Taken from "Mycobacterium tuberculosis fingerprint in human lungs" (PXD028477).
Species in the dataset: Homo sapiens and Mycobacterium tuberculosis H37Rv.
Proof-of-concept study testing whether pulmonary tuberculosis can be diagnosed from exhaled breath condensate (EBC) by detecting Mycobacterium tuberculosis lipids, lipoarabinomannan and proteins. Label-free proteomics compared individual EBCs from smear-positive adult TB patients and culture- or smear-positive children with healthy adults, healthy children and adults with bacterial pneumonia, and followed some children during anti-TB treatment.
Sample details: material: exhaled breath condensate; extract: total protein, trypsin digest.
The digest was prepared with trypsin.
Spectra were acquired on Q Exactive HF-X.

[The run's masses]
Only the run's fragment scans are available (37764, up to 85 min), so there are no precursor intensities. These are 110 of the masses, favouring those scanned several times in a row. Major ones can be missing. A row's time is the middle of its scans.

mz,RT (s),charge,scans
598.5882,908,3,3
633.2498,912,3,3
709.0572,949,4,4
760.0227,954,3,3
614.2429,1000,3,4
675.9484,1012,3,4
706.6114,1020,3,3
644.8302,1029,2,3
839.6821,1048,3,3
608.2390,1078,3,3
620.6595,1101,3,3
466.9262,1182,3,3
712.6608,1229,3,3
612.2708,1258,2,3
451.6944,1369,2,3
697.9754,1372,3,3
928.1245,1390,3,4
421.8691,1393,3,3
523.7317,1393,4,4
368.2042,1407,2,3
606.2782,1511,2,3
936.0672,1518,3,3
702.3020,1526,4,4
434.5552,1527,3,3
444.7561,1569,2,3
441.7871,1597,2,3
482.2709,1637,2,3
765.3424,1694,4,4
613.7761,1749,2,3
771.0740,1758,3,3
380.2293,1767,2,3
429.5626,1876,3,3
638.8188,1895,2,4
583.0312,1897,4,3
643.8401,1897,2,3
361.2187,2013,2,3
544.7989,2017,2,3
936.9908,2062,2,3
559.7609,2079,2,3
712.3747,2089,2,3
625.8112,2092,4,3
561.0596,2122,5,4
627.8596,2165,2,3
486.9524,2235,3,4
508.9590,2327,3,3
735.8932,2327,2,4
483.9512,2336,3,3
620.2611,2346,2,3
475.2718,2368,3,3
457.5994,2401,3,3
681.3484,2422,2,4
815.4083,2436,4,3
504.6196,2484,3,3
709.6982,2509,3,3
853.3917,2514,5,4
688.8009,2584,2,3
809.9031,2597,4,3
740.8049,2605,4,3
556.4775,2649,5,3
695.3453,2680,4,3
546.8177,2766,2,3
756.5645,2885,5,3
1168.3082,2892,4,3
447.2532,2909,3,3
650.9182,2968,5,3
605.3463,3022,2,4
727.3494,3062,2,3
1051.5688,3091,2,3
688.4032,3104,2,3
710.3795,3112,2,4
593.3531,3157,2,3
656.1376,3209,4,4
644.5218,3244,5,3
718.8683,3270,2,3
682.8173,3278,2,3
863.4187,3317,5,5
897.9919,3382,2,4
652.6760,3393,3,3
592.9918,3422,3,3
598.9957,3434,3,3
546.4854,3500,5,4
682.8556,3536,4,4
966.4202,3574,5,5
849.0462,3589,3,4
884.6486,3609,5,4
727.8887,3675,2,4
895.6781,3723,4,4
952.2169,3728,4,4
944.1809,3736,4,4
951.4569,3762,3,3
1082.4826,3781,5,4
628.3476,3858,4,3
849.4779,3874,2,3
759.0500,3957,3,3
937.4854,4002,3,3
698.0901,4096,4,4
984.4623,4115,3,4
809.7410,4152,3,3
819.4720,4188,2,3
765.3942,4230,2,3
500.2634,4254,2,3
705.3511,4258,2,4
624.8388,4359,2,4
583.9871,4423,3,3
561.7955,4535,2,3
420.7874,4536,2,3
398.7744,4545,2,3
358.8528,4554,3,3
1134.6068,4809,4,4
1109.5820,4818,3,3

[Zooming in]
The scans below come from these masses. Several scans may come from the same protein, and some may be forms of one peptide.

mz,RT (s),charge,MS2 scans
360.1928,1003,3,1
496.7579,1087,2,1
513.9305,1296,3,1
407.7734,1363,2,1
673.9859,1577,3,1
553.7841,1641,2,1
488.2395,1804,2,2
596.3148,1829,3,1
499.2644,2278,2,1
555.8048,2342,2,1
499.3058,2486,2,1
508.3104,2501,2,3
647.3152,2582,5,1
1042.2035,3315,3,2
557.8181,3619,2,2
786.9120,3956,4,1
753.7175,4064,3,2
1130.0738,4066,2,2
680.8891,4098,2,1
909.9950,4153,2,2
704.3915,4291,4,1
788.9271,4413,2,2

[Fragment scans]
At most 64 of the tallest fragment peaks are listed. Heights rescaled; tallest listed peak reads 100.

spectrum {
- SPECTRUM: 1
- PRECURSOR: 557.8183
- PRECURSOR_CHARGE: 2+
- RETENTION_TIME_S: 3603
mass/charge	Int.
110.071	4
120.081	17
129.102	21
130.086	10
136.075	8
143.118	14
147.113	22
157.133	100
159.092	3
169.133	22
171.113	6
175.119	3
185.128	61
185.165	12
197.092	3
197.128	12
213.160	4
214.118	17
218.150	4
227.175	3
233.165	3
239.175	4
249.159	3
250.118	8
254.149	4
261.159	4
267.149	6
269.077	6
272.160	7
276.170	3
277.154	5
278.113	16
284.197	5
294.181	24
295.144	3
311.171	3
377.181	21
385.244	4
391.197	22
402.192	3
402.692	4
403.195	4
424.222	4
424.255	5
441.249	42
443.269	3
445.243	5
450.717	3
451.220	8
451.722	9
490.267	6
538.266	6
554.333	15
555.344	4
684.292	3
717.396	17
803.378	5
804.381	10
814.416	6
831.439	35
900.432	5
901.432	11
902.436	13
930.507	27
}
Candidate peptides:
- ALVNYIFFK, 0.99
Source protein: Alpha-1-antitrypsin (SERPINA1, P01009)
Ion assignments:
* 120.081 = imm. F
* 129.102 = y(1)-H2O
* 130.086 = y(1)-NH3
* 136.075 = imm. Y
* 147.113 = y(1)
* 157.133 = a(2)
* 185.128 = b(2)
* 185.165 = int LV-CO
* 213.160 = int LV
* 214.118 = int VN
* 233.165 = int IF-CO
* 250.118 = int NY-CO
* 261.159 = int IF
* 267.149 = int FF-CO
* 276.170 = y(2)-H2O
* 277.154 = y(2)-NH3
* 278.113 = int NY
* 284.197 = b(3)
* 294.181 = y(2)
* 295.144 = int FF
* 377.181 = int VNY
* 391.197 = int NYI
* 424.222 = y(3)-NH3
* 441.249 = y(3)
* 490.267 = int LVNY
* 538.266 = int NYIF
* 554.333 = y(4)
* 717.396 = y(5)
* 814.416 = y(6)-NH3
* 831.439 = y(6)
* 930.507 = y(7)

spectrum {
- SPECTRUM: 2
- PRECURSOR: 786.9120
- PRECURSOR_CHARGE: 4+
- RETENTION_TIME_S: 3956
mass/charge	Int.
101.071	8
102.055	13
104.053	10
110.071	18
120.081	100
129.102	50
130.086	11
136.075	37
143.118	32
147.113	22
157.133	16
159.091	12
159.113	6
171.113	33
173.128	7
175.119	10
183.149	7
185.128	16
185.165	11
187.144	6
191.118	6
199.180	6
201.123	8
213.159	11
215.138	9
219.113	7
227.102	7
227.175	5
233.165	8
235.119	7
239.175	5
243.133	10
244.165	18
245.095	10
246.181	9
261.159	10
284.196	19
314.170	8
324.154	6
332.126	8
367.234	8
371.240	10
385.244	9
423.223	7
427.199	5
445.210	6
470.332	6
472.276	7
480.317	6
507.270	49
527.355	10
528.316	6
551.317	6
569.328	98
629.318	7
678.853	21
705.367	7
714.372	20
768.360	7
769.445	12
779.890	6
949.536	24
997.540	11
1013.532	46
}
Candidate peptides:
- AVLTIDEKGTEAAGAMFLEAIPM[Oxidation]SIPPEVK, 0.90
Source protein: Alpha-1-antitrypsin (SERPINA1, P01009)
Ion assignments:
* 102.055 = imm. E
* 104.053 = imm. M
* 120.081 = imm. F
* 129.102 = y(1)-H2O
* 130.086 = y(1)-NH3
* 143.118 = a(2)
* 147.113 = y(1)
* 157.133 = int AI-CO
* 171.113 = b(2)
* 173.128 = int SI-CO
* 185.128 = int AI
* 185.165 = int VL-CO
* 187.144 = int LT-CO
* 201.123 = int SI
* 213.159 = int VL
* 215.138 = int LT
* 227.102 = int PE
* 233.165 = int FL-CO
* 243.133 = int LE
* 245.095 = int PM[Oxidation]
* 246.181 = y(2)
* 261.159 = int FL
* 284.196 = b(3)
* 314.170 = int LEA
* 324.154 = int PPE
* 332.126 = int PM[Oxidation]S
* 367.234 = b(4)-H2O
* 385.244 = b(4)
* 423.223 = int PPEV
* 445.210 = int IPM[Oxidation]S
* 472.276 = y(4)
* 480.317 = b(5)-H2O
* 507.270 = y(9)²⁺
* 551.317 = y(5)-H2O
* 569.328 = y(5)
* 678.853 = b(14)²⁺
* 705.367 = b(15)-H2O²⁺
* 714.372 = b(15)²⁺
* 769.445 = y(7)
* 779.890 = b(16)²⁺
* 949.536 = y(9)-CH4SO
* 1013.532 = y(9)

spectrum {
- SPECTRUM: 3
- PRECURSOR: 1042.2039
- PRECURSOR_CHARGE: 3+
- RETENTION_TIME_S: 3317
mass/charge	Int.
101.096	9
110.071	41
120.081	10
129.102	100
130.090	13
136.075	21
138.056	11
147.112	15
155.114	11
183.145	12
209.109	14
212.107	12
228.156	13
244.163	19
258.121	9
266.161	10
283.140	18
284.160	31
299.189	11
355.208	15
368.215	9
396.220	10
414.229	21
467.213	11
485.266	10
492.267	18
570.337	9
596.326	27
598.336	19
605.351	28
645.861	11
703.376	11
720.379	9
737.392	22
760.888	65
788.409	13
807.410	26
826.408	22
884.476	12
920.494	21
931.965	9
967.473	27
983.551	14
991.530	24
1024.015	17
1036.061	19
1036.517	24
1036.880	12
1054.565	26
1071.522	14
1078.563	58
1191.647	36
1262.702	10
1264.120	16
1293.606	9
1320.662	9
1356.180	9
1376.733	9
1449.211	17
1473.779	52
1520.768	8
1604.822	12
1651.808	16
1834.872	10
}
Candidate peptides:
- KVADALTNAVAHVDDMPNALSALSDLHAHK, 0.99
Source protein: Hemoglobin subunit alpha (HBA1, P69905) (or a close relative)
Ion assignments:
* 110.071 = imm. H
* 129.102 = y(1)-H2O
* 147.112 = y(1)
* 266.161 = y(2)-H2O
* 283.140 = int PNA
* 355.208 = y(3)
* 396.220 = b(4)-H2O
* 485.266 = b(5)
* 492.267 = y(4)
* 596.326 = b(12)²⁺
* 605.351 = y(5)
* 645.861 = b(13)²⁺
* 703.376 = b(14)²⁺
* 720.379 = y(6)
* 737.392 = y(14)²⁺
* 760.888 = b(15)²⁺
* 807.410 = y(7)
* 826.408 = b(16)²⁺
* 884.476 = b(9)
* 920.494 = y(8)
* 967.473 = b(19)²⁺
* 983.551 = b(10)
* 991.530 = y(9)
* 1024.015 = b(20)²⁺
* 1036.517 = prec-NH3³⁺
* 1071.522 = y(20)²⁺
* 1078.563 = y(10)
* 1191.647 = b(12)
* 1264.120 = y(24)²⁺
* 1320.662 = y(25)²⁺
* 1356.180 = y(26)²⁺
* 1376.733 = y(13)
* 1449.211 = y(28)²⁺
* 1473.779 = y(14)
* 1520.768 = b(15)
* 1604.822 = y(15)
* 1651.808 = b(16)
* 1834.872 = y(17)

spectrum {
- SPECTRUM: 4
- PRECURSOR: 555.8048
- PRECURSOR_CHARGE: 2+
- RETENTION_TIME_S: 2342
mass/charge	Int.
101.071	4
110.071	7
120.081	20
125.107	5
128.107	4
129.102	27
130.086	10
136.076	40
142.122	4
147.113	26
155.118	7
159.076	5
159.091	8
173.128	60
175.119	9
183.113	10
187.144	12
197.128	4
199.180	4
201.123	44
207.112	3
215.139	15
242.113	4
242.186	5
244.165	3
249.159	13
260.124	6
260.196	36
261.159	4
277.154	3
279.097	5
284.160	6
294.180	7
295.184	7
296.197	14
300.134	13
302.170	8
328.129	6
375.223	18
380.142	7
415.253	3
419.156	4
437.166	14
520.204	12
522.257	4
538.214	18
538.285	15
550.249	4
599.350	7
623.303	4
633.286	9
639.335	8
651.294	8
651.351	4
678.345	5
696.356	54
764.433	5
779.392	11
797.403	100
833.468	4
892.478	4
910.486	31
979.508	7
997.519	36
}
Candidate peptides:
- LSITGTYDLK, 0.99
Source protein: Alpha-1-antitrypsin (SERPINA1, P01009)
Ion assignments:
* 129.102 = y(1)-H2O
* 130.086 = y(1)-NH3
* 136.076 = imm. Y
* 147.113 = y(1)
* 159.076 = int TG
* 173.128 = a(2)
* 183.113 = b(2)-H2O
* 187.144 = int IT-CO
* 197.128 = int IT-H2O
* 201.123 = b(2)
* 215.139 = int IT
* 242.113 = int TGT-H2O
* 242.186 = y(2)-H2O
* 260.124 = int TGT
* 260.196 = y(2)
* 279.097 = int YD
* 284.160 = int SIT-H2O
* 296.197 = b(3)-H2O
* 302.170 = int SIT
* 375.223 = y(3)
* 380.142 = int TYD
* 415.253 = b(4)
* 437.166 = int GTYD
* 538.285 = y(4)
* 639.335 = y(5)
* 678.345 = y(6)-H2O
* 696.356 = y(6)
* 779.392 = y(7)-H2O
* 797.403 = y(7)
* 892.478 = y(8)-H2O
* 910.486 = y(8)
* 979.508 = y(9)-H2O
* 997.519 = y(9)

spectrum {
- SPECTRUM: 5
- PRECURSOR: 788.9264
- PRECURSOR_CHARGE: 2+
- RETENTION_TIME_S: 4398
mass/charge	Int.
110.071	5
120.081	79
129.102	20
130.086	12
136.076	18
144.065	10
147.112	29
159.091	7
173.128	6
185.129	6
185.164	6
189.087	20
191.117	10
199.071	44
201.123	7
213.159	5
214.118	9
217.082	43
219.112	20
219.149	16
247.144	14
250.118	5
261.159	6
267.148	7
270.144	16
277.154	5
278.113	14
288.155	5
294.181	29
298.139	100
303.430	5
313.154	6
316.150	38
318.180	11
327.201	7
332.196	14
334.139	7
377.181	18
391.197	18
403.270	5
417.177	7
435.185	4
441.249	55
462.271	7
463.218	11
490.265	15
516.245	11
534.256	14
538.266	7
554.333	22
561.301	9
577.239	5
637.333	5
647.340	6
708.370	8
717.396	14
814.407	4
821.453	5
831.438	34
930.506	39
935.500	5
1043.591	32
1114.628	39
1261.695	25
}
Against scan 1, this peptide measures about 462.22 Da heavier. Shared peaks include scan 1's y(1), y(2), y(3), y(4), y(5), y(6) and y(7). Moved by the same mass: scan 1's b(2) to 647.340 (b(6) here).
Candidate peptides:
- DTVFALVNYIFFK, 0.99
Source protein: Alpha-1-antitrypsin (SERPINA1, P01009)
Ion assignments:
* 120.081 = imm. F
* 129.102 = y(1)-H2O
* 130.086 = y(1)-NH3
* 136.076 = imm. Y
* 147.112 = y(1)
* 173.128 = int TV-CO
* 185.129 = int AL
* 185.164 = int LV-CO
* 189.087 = a(2)
* 191.117 = int FA-CO
* 199.071 = b(2)-H2O
* 201.123 = int TV
* 213.159 = int LV
* 214.118 = int VN
* 217.082 = b(2)
* 219.112 = int FA
* 219.149 = int VF-CO
* 247.144 = int VF
* 250.118 = int NY-CO
* 261.159 = int IF
* 277.154 = y(2)-NH3
* 278.113 = int NY
* 288.155 = a(3)
* 294.181 = y(2)
* 298.139 = b(3)-H2O
* 316.150 = b(3)
* 318.180 = int VFA
* 327.201 = int LVN
* 332.196 = int FAL
* 377.181 = int VNY
* 391.197 = int NYI
* 441.249 = y(3)
* 463.218 = b(4)
* 490.265 = int LVNY
* 516.245 = b(5)-H2O
* 534.256 = b(5)
* 538.266 = int NYIF
* 554.333 = y(4)
* 647.340 = b(6)
* 717.396 = y(5)
* 814.407 = y(6)-NH3
* 831.438 = y(6)
* 930.506 = y(7)
* 1043.591 = y(8)
* 1114.628 = y(9)
* 1261.695 = y(10)

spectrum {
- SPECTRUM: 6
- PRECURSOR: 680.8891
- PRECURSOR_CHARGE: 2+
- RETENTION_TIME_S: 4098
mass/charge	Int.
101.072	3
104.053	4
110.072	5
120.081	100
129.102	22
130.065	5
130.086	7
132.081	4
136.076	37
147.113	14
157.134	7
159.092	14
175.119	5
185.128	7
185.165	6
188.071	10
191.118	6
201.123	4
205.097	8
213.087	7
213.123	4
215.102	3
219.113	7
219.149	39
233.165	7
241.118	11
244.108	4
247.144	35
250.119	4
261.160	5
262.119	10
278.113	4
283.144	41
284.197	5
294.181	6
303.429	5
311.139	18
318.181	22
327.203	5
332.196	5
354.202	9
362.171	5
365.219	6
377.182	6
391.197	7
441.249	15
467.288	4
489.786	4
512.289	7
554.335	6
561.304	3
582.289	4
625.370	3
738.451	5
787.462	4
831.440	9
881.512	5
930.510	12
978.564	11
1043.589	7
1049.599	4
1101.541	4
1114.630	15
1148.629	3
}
Compared with scan 5, this peptide measures about 216.07 Da lighter. Recurring here: scan 5's y(1), y(2), y(3), y(4), y(6), y(7), y(8) and y(9). Moved by the same mass: scan 5's b(4) to 247.144 (b(2) here), b(5) to 318.181 (b(3) here).
Candidate peptides:
- VFALVNYIFFK, 0.99
Source protein: Alpha-1-antitrypsin (SERPINA1, P01009)
Ion assignments:
* 120.081 = imm. F
* 129.102 = y(1)-H2O
* 130.086 = y(1)-NH3
* 136.076 = imm. Y
* 147.113 = y(1)
* 157.134 = int AL-CO
* 185.128 = int AL
* 191.118 = int FA-CO
* 219.113 = int FA
* 219.149 = a(2)
* 233.165 = int IF-CO
* 247.144 = b(2)
* 250.119 = int NY-CO
* 261.160 = int IF
* 278.113 = int NY
* 284.197 = int ALV
* 294.181 = y(2)
* 318.181 = b(3)
* 327.203 = int LVN
* 332.196 = int FAL
* 377.182 = int VNY
* 391.197 = int NYI
* 441.249 = y(3)
* 554.335 = y(4)
* 831.440 = y(6)
* 930.510 = y(7)
* 1043.589 = y(8)
* 1114.630 = y(9)

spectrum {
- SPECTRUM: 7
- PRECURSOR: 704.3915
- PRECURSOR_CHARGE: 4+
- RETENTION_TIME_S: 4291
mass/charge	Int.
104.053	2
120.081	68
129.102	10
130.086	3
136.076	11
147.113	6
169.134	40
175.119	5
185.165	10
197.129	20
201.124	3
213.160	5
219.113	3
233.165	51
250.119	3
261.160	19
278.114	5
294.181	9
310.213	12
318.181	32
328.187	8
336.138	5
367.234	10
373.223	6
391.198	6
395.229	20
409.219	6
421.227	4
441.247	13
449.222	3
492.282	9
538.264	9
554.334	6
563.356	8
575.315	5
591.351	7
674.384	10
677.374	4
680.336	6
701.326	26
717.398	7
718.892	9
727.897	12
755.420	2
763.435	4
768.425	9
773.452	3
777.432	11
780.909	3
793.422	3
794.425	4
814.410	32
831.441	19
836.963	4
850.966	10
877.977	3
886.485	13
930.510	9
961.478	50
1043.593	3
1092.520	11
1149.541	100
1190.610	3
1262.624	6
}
Relative to scan 5, the neutral mass is about 1237.70 Da heavier. Shared peaks include that scan's y(1), y(2), y(3), y(4), y(5), y(6), y(7) and y(8).
Candidate peptides:
- IVDLVK[Carbamidomethyl]ELDRDTVFALVNYIFFK, 0.55
- IVDLVKELDRD[Carbamidomethyl]TVFALVNYIFFK, 0.10
The doubt is over which residue is modified.
Source protein: Alpha-1-antitrypsin (SERPINA1, P01009), if the peptide is right
Ion assignments (top candidate):
* 120.081 = imm. F
* 129.102 = y(1)-H2O
* 130.086 = y(1)-NH3
* 136.076 = imm. Y
* 147.113 = y(1)
* 185.165 = a(2)
* 213.160 = b(2)
* 294.181 = y(2)
* 318.181 = int VFA
* 328.187 = b(3)
* 391.198 = int NYI
* 441.247 = y(3)
* 538.264 = int NYIF
* 554.334 = y(4)
* 677.374 = b(11)²⁺
* 717.398 = y(5)
* 718.892 = b(12)-H2O²⁺
* 727.897 = b(12)²⁺
* 768.425 = b(13)-H2O²⁺
* 777.432 = b(13)²⁺
* 814.410 = y(6)-NH3
* 831.441 = y(6)
* 850.966 = b(14)²⁺
* 877.977 = b(15)-NH3²⁺
* 886.485 = b(15)²⁺
* 930.510 = y(7)
* 1043.593 = y(8)

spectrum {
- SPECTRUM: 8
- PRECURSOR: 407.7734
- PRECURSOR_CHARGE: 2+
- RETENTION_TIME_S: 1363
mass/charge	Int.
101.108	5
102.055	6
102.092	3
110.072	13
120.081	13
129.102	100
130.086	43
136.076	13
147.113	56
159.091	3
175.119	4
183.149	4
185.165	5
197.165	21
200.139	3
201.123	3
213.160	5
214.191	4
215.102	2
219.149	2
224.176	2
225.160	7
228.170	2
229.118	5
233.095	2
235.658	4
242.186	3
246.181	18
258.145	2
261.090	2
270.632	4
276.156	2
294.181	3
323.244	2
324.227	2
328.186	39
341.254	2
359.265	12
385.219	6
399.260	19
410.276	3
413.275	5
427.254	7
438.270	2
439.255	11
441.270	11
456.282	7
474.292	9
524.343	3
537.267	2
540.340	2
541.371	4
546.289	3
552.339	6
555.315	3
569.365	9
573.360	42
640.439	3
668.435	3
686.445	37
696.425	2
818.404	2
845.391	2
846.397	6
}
Candidate peptides:
- KIVDLVK, 0.99
Source protein: Alpha-1-antitrypsin (SERPINA1, P01009)
Ion assignments:
* 101.108 = a(1)
* 129.102 = y(1)-H2O
* 130.086 = y(1)-NH3
* 147.113 = y(1)
* 185.165 = int IV-CO
* 201.123 = int DL-CO
* 213.160 = int IV
* 214.191 = a(2)
* 215.102 = int VD
* 224.176 = b(2)-H2O
* 225.160 = b(2)-NH3
* 228.170 = y(2)-H2O
* 229.118 = int DL
* 242.186 = b(2)
* 246.181 = y(2)
* 323.244 = b(3)-H2O
* 324.227 = b(3)-NH3
* 328.186 = int IVD
* 341.254 = b(3)
* 359.265 = y(3)
* 399.260 = prec-NH3²⁺
* 427.254 = int VDLV
* 438.270 = b(4)-H2O
* 439.255 = b(4)-NH3
* 441.270 = int IVDL
* 456.282 = b(4)
* 474.292 = y(4)
* 541.371 = a(5)
* 552.339 = b(5)-NH3
* 569.365 = b(5)
* 573.360 = y(5)
* 640.439 = a(6)
* 668.435 = b(6)
* 686.445 = y(6)

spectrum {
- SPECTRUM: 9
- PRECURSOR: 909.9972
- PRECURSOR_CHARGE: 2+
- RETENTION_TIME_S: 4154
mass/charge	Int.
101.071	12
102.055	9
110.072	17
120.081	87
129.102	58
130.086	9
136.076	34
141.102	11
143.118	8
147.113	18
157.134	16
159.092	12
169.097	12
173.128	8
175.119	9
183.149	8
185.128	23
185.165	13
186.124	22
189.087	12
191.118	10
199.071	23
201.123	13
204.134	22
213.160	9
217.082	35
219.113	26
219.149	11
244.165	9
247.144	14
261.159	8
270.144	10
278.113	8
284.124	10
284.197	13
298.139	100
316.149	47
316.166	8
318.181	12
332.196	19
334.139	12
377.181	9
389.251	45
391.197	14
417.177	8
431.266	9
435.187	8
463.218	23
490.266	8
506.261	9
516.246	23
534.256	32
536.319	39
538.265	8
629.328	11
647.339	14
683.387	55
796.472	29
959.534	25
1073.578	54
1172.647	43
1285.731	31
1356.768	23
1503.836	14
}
Against scan 5, this peptide measures about 242.14 Da heavier. Recurring here: scan 5's b(2), b(3), b(4), b(5), b(6) and y(1). Moved by the same mass: scan 5's y(2) to 536.319 (y(4) here), y(3) to 683.387 (y(5) here), y(4) to 796.472 (y(6) here), y(5) to 959.534 (y(7) here), y(6) to 1073.578 (y(8) here).
Candidate peptides:
- DTVFALVNYIFFK[Carbamidomethyl]GK, 0.75
Source protein: Alpha-1-antitrypsin (SERPINA1, P01009), if the peptide is right
Ion assignments:
* 120.081 = imm. F
* 129.102 = y(1)-H2O
* 130.086 = y(1)-NH3
* 136.076 = imm. Y
* 147.113 = y(1)
* 157.134 = int AL-CO
* 173.128 = int TV-CO
* 185.128 = int AL
* 185.165 = int LV-CO
* 186.124 = y(2)-H2O
* 189.087 = a(2)
* 191.118 = int FA-CO
* 199.071 = b(2)-H2O
* 201.123 = int TV
* 204.134 = y(2)
* 213.160 = int LV
* 217.082 = b(2)
* 219.113 = int FA
* 219.149 = int VF-CO
* 247.144 = int VF
* 261.159 = int IF
* 278.113 = int NY
* 284.197 = int ALV
* 298.139 = b(3)-H2O
* 316.149 = b(3)
* 318.181 = int VFA
* 332.196 = int FAL
* 377.181 = int VNY
* 389.251 = y(3)
* 391.197 = int NYI
* 431.266 = int VFAL
* 463.218 = b(4)
* 490.266 = int LVNY
* 506.261 = a(5)
* 516.246 = b(5)-H2O
* 534.256 = b(5)
* 536.319 = y(4)
* 538.265 = int NYIF
* 629.328 = b(6)-H2O
* 647.339 = b(6)
* 683.387 = y(5)
* 796.472 = y(6)
* 959.534 = y(7)
* 1073.578 = y(8)
* 1172.647 = y(9)
* 1285.731 = y(10)
* 1356.768 = y(11)
* 1503.836 = y(12)

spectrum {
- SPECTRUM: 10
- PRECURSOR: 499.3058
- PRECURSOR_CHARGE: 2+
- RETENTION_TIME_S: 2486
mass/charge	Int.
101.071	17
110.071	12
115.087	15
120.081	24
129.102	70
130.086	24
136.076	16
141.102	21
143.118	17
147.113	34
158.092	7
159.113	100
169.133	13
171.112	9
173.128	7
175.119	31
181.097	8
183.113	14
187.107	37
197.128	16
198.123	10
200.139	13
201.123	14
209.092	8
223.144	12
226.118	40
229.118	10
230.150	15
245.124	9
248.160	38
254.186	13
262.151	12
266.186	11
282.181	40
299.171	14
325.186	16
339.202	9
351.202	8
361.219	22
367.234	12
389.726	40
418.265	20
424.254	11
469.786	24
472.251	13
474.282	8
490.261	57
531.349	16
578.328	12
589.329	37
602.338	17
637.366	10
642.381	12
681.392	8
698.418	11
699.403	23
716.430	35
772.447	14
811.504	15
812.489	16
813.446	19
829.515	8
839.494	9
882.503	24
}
Candidate peptides:
- S[Dehydrated]VLGQLGITK, 0.35
Source protein: Alpha-1-antitrypsin (SERPINA1, P01009), if the peptide is right
Ion assignments:
* 101.071 = imm. Q
* 129.102 = y(1)-H2O
* 130.086 = y(1)-NH3
* 141.102 = a(2)
* 147.113 = y(1)
* 230.150 = y(2)-H2O
* 248.160 = y(2)
* 254.186 = a(3)
* 282.181 = b(3)
* 299.171 = int LGQ
* 339.202 = b(4)
* 418.265 = y(4)
* 531.349 = y(5)
* 637.366 = b(7)
* 642.381 = y(6)-NH3
* 698.418 = y(7)-H2O
* 699.403 = y(7)-NH3
* 716.430 = y(7)
* 811.504 = y(8)-H2O
* 812.489 = y(8)-NH3
* 829.515 = y(8)

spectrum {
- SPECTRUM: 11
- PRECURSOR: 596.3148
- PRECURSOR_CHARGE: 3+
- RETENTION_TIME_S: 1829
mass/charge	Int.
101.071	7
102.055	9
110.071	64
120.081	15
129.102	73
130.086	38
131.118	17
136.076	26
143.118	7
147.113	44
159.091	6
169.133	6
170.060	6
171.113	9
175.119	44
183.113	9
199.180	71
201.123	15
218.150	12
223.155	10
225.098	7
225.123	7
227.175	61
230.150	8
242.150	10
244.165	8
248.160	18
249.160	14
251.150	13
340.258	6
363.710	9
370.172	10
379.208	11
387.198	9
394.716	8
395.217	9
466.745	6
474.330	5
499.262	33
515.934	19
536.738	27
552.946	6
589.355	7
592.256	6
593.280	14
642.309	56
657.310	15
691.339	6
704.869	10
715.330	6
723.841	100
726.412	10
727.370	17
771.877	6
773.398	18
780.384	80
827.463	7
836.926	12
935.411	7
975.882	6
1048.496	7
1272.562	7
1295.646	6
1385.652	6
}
Candidate peptides:
- LQHLEN[Ammonia-loss]ELTHDIITK, 0.70
Source protein: Alpha-1-antitrypsin (SERPINA1, P01009), if the peptide is right
Ion assignments:
* 101.071 = imm. Q
* 102.055 = imm. E
* 110.071 = imm. H
* 129.102 = y(1)-H2O
* 130.086 = y(1)-NH3
* 147.113 = y(1)
* 225.123 = b(2)-NH3
* 230.150 = y(2)-H2O
* 242.150 = b(2)
* 248.160 = y(2)
* 363.710 = y(6)²⁺
* 379.208 = b(3)
* 474.330 = y(4)
* 515.934 = y(13)³⁺
* 589.355 = y(5)
* 657.310 = b(11)²⁺
* 704.869 = y(12)²⁺
* 726.412 = y(6)
* 773.398 = y(13)²⁺
* 827.463 = y(7)
* 1295.646 = y(11)

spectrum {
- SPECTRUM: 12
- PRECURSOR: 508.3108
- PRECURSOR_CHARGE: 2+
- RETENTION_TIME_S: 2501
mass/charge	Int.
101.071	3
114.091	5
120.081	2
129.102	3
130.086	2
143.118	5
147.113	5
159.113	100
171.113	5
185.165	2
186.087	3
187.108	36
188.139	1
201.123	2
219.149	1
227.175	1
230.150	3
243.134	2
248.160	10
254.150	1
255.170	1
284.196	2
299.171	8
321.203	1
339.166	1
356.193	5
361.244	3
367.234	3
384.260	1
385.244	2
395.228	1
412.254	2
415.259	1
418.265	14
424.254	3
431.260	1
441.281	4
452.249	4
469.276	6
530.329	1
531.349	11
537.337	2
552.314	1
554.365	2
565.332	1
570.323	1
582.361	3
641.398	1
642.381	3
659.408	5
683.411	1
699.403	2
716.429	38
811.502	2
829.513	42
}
Candidate peptides:
- SVLGQLGITK, 0.99
Source protein: Alpha-1-antitrypsin (SERPINA1, P01009)
Ion assignments:
* 101.071 = imm. Q
* 129.102 = y(1)-H2O
* 130.086 = y(1)-NH3
* 143.118 = int LG-CO
* 147.113 = y(1)
* 159.113 = a(2)
* 171.113 = int LG
* 186.087 = int GQ
* 187.108 = b(2)
* 230.150 = y(2)-H2O
* 248.160 = y(2)
* 284.196 = int LGI
* 299.171 = int LGQ
* 321.203 = y(6)-H2O²⁺
* 356.193 = int GQLG
* 361.244 = y(3)
* 385.244 = int LGIT
* 412.254 = int LGQL
* 415.259 = y(8)²⁺
* 418.265 = y(4)
* 531.349 = y(5)
* 641.398 = y(6)-H2O
* 642.381 = y(6)-NH3
* 659.408 = y(6)
* 699.403 = y(7)-NH3
* 716.429 = y(7)
* 811.502 = y(8)-H2O
* 829.513 = y(8)

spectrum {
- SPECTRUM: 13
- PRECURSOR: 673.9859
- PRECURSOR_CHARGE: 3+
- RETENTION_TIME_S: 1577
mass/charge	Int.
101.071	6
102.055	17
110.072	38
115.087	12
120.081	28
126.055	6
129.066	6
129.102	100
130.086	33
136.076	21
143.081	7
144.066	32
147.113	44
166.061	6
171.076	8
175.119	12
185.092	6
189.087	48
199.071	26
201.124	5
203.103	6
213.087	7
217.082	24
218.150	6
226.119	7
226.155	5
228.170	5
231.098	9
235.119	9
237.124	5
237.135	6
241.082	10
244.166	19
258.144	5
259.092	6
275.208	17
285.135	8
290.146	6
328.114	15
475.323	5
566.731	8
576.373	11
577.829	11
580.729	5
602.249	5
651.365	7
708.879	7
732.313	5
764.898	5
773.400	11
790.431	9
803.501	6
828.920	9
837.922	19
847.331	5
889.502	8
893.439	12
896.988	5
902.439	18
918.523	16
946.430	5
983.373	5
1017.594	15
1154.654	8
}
Candidate peptides: no confident match

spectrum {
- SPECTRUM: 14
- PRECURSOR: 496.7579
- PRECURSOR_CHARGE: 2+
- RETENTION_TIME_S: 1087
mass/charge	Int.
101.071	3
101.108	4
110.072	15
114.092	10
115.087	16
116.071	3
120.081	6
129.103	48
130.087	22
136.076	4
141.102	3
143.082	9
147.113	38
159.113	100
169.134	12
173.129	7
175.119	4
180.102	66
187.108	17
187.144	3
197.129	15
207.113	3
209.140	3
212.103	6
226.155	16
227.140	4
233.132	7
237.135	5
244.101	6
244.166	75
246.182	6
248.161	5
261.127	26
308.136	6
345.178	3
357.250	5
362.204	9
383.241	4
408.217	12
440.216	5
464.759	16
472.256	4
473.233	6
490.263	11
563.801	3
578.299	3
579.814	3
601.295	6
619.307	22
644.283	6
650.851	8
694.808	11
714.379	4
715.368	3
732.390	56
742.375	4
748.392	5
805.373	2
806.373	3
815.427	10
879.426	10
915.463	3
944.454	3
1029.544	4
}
Candidate peptides:
- LM[Oxidation]IEQNTK, 0.99
Source protein: Alpha-1-antitrypsin (SERPINA1, P01009)
Ion assignments:
* 101.071 = imm. Q
* 101.108 = imm. K
* 129.103 = y(1)-H2O
* 130.087 = y(1)-NH3
* 147.113 = y(1)
* 197.129 = b(2)-CH4SO
* 233.132 = a(2)
* 248.161 = y(2)
* 261.127 = b(2)
* 345.178 = y(3)-NH3
* 362.204 = y(3)
* 408.217 = y(7)-CH4SO²⁺
* 440.216 = y(7)²⁺
* 464.759 = prec-CH4SO²⁺
* 472.256 = y(4)-H2O
* 473.233 = y(4)-NH3
* 490.263 = y(4)
* 601.295 = y(5)-H2O
* 619.307 = y(5)
* 714.379 = y(6)-H2O
* 715.368 = y(6)-NH3
* 732.390 = y(6)
* 815.427 = y(7)-CH4SO
* 879.426 = y(7)

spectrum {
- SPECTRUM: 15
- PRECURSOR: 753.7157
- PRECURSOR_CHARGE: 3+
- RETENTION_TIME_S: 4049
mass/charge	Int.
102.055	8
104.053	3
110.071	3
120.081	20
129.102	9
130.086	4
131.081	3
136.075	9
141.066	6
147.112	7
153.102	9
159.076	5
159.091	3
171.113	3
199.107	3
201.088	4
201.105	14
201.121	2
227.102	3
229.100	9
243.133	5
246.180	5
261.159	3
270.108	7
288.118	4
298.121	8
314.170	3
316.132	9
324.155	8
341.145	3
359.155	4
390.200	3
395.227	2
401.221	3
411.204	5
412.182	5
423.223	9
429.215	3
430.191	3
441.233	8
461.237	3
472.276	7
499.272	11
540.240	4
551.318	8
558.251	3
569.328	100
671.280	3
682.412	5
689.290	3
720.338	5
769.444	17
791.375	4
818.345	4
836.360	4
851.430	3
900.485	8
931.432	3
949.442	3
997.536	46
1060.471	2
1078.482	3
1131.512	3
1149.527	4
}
Against scan 2, this peptide measures about 885.49 Da lighter. The peaks in common include scan 2's y(1), y(2), y(4), y(5) and y(7).
Candidate peptides:
- GTEAAGAMFLEAIPMSIPPEVK, 0.99
Source protein: Alpha-1-antitrypsin (SERPINA1, P01009)
Ion assignments:
* 102.055 = imm. E
* 104.053 = imm. M
* 120.081 = imm. F
* 129.102 = y(1)-H2O
* 130.086 = y(1)-NH3
* 131.081 = a(2)
* 141.066 = b(2)-H2O
* 147.112 = y(1)
* 159.076 = b(2)
* 199.107 = int PE-CO
* 201.088 = int EA
* 201.105 = int PM-CO
* 201.121 = int SI
* 227.102 = int PE
* 229.100 = int PM
* 243.133 = int LE
* 246.180 = y(2)
* 261.159 = int FL
* 270.108 = b(3)-H2O
* 288.118 = b(3)
* 298.121 = int PMS-H2O
* 314.170 = int LEA
* 316.132 = int PMS
* 324.155 = int PPE
* 341.145 = b(4)-H2O
* 359.155 = b(4)
* 390.200 = int FLE
* 395.227 = int SIPP
* 412.182 = b(5)-H2O
* 423.223 = int PPEV
* 429.215 = int IPMS
* 430.191 = b(5)
* 461.237 = int FLEA
* 472.276 = y(4)
* 499.272 = y(9)²⁺
* 540.240 = b(7)-H2O
* 551.318 = y(5)-H2O
* 558.251 = b(7)
* 569.328 = y(5)
* 671.280 = b(8)-H2O
* 682.412 = y(6)
* 689.290 = b(8)
* 769.444 = y(7)
* 818.345 = b(9)-H2O
* 836.360 = b(9)
* 900.485 = y(8)
* 931.432 = b(10)-H2O
* 949.442 = b(10)
* 997.536 = y(9)
* 1060.471 = b(11)-H2O
* 1078.482 = b(11)
* 1131.512 = b(12)-H2O
* 1149.527 = b(12)

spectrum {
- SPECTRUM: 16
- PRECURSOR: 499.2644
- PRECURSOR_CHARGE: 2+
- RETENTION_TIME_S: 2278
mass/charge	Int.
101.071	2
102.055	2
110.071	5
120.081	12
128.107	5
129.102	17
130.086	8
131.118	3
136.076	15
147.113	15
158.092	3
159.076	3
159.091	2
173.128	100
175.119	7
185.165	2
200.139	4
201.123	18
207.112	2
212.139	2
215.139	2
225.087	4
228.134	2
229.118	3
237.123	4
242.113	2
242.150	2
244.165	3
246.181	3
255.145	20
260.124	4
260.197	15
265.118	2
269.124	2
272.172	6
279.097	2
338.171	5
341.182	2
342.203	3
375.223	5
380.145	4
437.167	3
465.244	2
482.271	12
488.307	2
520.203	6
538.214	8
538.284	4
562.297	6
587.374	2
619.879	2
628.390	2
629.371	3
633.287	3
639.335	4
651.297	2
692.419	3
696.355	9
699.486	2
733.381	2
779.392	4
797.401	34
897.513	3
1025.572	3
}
Against scan 4, the neutral mass is about 113.08 Da lighter. Recurring here: scan 4's y(1), y(2), y(3), y(4), y(5), y(6) and y(7).
Candidate peptides:
- SITGTYDLK, 0.99
Source protein: Alpha-1-antitrypsin (SERPINA1, P01009)
Ion assignments:
* 129.102 = y(1)-H2O
* 130.086 = y(1)-NH3
* 136.076 = imm. Y
* 147.113 = y(1)
* 159.076 = int TG
* 173.128 = a(2)
* 201.123 = b(2)
* 215.139 = int IT
* 229.118 = int DL
* 237.123 = int TY-CO
* 242.113 = int TGT-H2O
* 260.124 = int TGT
* 260.197 = y(2)
* 265.118 = int TY
* 279.097 = int YD
* 341.182 = b(4)-H2O
* 375.223 = y(3)
* 380.145 = int TYD
* 437.167 = int GTYD
* 538.284 = y(4)
* 639.335 = y(5)
* 696.355 = y(6)
* 779.392 = y(7)-H2O
* 797.401 = y(7)

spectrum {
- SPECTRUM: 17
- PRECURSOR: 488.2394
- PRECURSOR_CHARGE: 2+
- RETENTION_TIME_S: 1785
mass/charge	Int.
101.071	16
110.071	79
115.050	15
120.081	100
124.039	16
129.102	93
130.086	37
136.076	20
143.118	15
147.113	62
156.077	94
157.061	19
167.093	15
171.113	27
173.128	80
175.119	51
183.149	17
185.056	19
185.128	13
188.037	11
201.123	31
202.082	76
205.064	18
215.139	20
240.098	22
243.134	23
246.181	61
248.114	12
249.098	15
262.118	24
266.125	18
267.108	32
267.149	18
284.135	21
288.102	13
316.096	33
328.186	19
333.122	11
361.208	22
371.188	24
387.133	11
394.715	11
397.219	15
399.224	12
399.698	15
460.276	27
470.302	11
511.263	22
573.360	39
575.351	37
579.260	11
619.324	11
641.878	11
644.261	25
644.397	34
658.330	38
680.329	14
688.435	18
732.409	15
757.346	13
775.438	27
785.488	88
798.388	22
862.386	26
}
Candidate peptides:
- LGM[Oxidation]FNIQH, 0.99
Source protein: Alpha-1-antitrypsin (SERPINA1, P01009)
Ion assignments:
* 101.071 = imm. Q
* 110.071 = imm. H
* 120.081 = imm. F
* 143.118 = a(2)
* 156.077 = y(1)
* 171.113 = b(2)
* 266.125 = y(2)-H2O
* 267.108 = y(2)-NH3
* 284.135 = y(2)
* 397.219 = y(3)
* 511.263 = y(4)
* 579.260 = b(5)
* 658.330 = y(5)
* 798.388 = y(7)-CH4SO
* 862.386 = y(7)

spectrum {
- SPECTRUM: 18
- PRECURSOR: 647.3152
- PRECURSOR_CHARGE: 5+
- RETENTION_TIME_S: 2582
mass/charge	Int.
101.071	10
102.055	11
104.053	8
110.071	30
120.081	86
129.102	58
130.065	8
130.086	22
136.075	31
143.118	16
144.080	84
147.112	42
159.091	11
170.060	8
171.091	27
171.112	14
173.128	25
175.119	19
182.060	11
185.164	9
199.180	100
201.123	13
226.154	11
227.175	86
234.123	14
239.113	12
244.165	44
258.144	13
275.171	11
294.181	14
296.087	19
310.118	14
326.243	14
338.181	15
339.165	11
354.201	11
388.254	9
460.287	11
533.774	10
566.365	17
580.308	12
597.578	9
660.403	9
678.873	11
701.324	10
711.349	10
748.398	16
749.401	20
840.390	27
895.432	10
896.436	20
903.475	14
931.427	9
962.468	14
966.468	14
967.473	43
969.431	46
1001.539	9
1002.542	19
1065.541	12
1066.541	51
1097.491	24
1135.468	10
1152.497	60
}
Candidate peptides: no confident match

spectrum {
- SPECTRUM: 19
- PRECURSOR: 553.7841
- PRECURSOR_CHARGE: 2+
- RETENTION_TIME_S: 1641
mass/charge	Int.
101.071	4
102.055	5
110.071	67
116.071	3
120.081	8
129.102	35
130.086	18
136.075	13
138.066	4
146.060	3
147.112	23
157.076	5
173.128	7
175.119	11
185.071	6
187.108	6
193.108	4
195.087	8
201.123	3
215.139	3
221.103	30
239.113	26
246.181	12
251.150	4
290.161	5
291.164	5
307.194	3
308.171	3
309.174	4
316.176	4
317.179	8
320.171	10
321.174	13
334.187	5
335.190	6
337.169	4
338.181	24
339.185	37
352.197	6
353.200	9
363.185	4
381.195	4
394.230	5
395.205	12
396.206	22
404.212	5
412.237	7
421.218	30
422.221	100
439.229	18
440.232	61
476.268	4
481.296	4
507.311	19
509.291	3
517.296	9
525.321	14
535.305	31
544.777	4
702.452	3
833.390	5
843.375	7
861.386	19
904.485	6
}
Candidate peptides:
- W[Oxidation]ERPFEVK, 0.40
Source protein: Alpha-1-antitrypsin (SERPINA1, P01009), if the peptide is right
Ion assignments:
* 102.055 = imm. E
* 120.081 = imm. F
* 129.102 = y(1)-H2O
* 130.086 = y(1)-NH3
* 147.112 = y(1)
* 246.181 = y(2)
* 544.777 = prec-H2O²⁺
* 833.390 = a(6)
* 843.375 = b(6)-H2O
* 861.386 = b(6)
* 904.485 = y(7)

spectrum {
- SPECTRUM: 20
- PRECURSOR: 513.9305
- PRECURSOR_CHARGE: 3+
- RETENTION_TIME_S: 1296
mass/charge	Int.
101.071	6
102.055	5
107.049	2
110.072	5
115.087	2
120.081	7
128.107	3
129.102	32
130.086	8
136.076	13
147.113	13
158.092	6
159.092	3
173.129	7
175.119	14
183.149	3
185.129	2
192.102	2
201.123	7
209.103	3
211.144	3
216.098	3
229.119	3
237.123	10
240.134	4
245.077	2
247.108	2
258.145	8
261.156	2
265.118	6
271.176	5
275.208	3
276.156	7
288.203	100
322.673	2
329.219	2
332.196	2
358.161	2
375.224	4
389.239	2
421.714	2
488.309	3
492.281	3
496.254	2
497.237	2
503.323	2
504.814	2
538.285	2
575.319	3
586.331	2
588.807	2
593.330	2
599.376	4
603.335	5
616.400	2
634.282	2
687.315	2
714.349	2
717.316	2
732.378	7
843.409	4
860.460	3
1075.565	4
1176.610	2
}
Candidate peptides:
- VTYTSQEDLVEKK, 0.90
Source protein: Complement factor I (CFI, P05156)
Ion assignments:
* 101.071 = imm. Q
* 102.055 = imm. E
* 129.102 = y(1)-H2O
* 130.086 = y(1)-NH3
* 136.076 = imm. Y
* 147.113 = y(1)
* 173.129 = a(2)
* 201.123 = b(2)
* 275.208 = y(2)
* 503.323 = y(4)
* 538.285 = y(9)²⁺
* 588.807 = y(10)²⁺
* 599.376 = y(5)-NH3
* 616.400 = y(5)
* 1075.565 = y(9)
* 1176.610 = y(10)

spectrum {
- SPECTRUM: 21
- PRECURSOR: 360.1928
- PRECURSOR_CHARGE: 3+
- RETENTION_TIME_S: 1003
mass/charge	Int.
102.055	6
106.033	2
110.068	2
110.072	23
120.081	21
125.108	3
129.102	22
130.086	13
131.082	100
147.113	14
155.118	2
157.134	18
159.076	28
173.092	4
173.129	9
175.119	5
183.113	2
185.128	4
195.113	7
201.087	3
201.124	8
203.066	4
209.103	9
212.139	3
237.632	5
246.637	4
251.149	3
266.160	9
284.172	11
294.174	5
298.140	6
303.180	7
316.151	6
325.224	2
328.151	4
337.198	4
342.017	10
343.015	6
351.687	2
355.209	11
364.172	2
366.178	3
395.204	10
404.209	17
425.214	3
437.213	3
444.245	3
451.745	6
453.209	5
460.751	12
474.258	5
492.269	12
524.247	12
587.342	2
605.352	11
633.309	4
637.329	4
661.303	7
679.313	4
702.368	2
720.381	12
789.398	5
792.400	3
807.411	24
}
Compared with scan 3, the neutral mass is about 2046.03 Da lighter. The peaks in common include scan 3's y(1), y(3), y(4), y(5), y(6) and y(7).
Candidate peptides:
- SALSDLHAHK, 0.99
Source protein: Hemoglobin subunit alpha (HBA1, P69905) (or a close relative)
Ion assignments:
* 110.072 = imm. H
* 129.102 = y(1)-H2O
* 130.086 = y(1)-NH3
* 131.082 = a(2)
* 147.113 = y(1)
* 157.134 = int AL-CO
* 159.076 = b(2)
* 173.129 = int LS-CO
* 183.113 = int LS-H2O
* 185.128 = int AL
* 201.124 = int LS
* 203.066 = int SD
* 209.103 = int HA
* 246.637 = y(4)²⁺
* 251.149 = int LH
* 266.160 = y(2)-H2O
* 284.172 = y(2)
* 298.140 = int LSD-H2O
* 303.180 = y(5)²⁺
* 316.151 = int LSD
* 337.198 = y(3)-H2O
* 351.687 = y(6)-H2O²⁺
* 355.209 = y(3)
* 366.178 = int DLH
* 395.204 = y(7)-H2O²⁺
* 404.209 = y(7)²⁺
* 437.213 = int DLHA
* 451.745 = y(8)-H2O²⁺
* 453.209 = int SDLH
* 460.751 = y(8)²⁺
* 474.258 = y(4)-H2O
* 492.269 = y(4)
* 605.352 = y(5)
* 702.368 = y(6)-H2O
* 720.381 = y(6)
* 789.398 = y(7)-H2O
* 807.411 = y(7)

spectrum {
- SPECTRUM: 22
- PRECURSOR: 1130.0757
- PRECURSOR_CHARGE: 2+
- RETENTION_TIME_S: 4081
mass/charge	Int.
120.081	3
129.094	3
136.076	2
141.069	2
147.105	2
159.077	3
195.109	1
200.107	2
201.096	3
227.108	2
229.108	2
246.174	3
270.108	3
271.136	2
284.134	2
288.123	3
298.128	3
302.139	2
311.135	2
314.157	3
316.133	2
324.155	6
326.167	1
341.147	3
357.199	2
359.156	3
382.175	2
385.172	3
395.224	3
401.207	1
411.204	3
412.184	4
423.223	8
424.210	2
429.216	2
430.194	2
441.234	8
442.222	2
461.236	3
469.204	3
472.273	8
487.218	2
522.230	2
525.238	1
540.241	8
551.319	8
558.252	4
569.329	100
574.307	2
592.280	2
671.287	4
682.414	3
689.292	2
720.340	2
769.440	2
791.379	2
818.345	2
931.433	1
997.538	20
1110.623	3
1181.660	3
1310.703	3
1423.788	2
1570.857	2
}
The same neutral mass as scan 15, in a different charge state. Recurring here: scan 15's b(5), b(7), b(8), y(4), y(5), y(6), y(7) and y(9).
Candidate peptides:
- GTEAAGAMFLEAIPMSIPPEVK, 0.99
Source protein: Alpha-1-antitrypsin (SERPINA1, P01009)
Ion assignments:
* 120.081 = imm. F
* 159.077 = b(2)
* 270.108 = b(3)-H2O
* 316.133 = int PMS
* 324.155 = int PPE
* 341.147 = b(4)-H2O
* 359.156 = b(4)
* 412.184 = b(5)-H2O
* 423.223 = int PPEV
* 429.216 = int IPMS
* 430.194 = b(5)
* 469.204 = b(6)-H2O
* 472.273 = y(4)
* 487.218 = b(6)
* 540.241 = b(7)-H2O
* 551.319 = y(5)-H2O
* 558.252 = b(7)
* 569.329 = y(5)
* 671.287 = b(8)-H2O
* 682.414 = y(6)
* 689.292 = b(8)
* 769.440 = y(7)
* 818.345 = b(9)-H2O
* 931.433 = b(10)-H2O
* 997.538 = y(9)
* 1110.623 = y(10)
* 1181.660 = y(11)
* 1310.703 = y(12)
* 1423.788 = y(13)
* 1570.857 = y(14)

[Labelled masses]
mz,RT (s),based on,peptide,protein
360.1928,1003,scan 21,SALSDLHAHK,HBA1 (or a close relative)
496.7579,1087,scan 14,LM[Oxidation]IEQNTK,SERPINA1
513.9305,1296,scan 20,VTYTSQEDLVEKK,CFI
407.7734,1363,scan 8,KIVDLVK,SERPINA1
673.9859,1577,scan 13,unknown,-
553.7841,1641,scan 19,W[Oxidation]ERPFEVK (only a guess),"SERPINA1, if the peptide is right"
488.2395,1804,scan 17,LGM[Oxidation]FNIQH,SERPINA1
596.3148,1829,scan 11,LQHLEN[Ammonia-loss]ELTHDIITK (uncertain),"SERPINA1, if the peptide is right"
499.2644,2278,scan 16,SITGTYDLK,SERPINA1
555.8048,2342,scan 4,LSITGTYDLK,SERPINA1
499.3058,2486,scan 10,S[Dehydrated]VLGQLGITK (only a guess),"SERPINA1, if the peptide is right"
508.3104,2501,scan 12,SVLGQLGITK,SERPINA1
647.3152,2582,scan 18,unknown,-
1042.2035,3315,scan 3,KVADALTNAVAHVDDMPNALSALSDLHAHK,HBA1 (or a close relative)
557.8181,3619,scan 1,ALVNYIFFK,SERPINA1
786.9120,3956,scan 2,AVLTIDEKGTEAAGAMFLEAIPM[Oxidation]SIPPEVK,SERPINA1
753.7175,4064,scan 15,GTEAAGAMFLEAIPMSIPPEVK,SERPINA1
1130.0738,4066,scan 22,GTEAAGAMFLEAIPMSIPPEVK,SERPINA1
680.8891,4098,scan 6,VFALVNYIFFK,SERPINA1
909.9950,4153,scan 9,DTVFALVNYIFFK[Carbamidomethyl]GK (uncertain),"SERPINA1, if the peptide is right"
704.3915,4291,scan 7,IVDLVK[Carbamidomethyl]ELDRDTVFALVNYIFFK (uncertain),"SERPINA1, if the peptide is right"
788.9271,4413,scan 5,DTVFALVNYIFFK,SERPINA1

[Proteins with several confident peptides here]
- Scans 1, 2, 4, 5, 6, 8, 12, 14, 15, 16, 17 and 22: 11 peptides of Alpha-1-antitrypsin (SERPINA1, P01009). These scans cover residues 192-198, 203-215, 248-255, 315-334, 360-389 and 397-404 of its 418 residues. Scans 7, 9, 10, 11 and 19 may belong here too.
- Scans 3 and 21: 2 peptides of Hemoglobin subunit alpha (HBA1, P69905). These scans cover residues 62-91 of its 142 residues.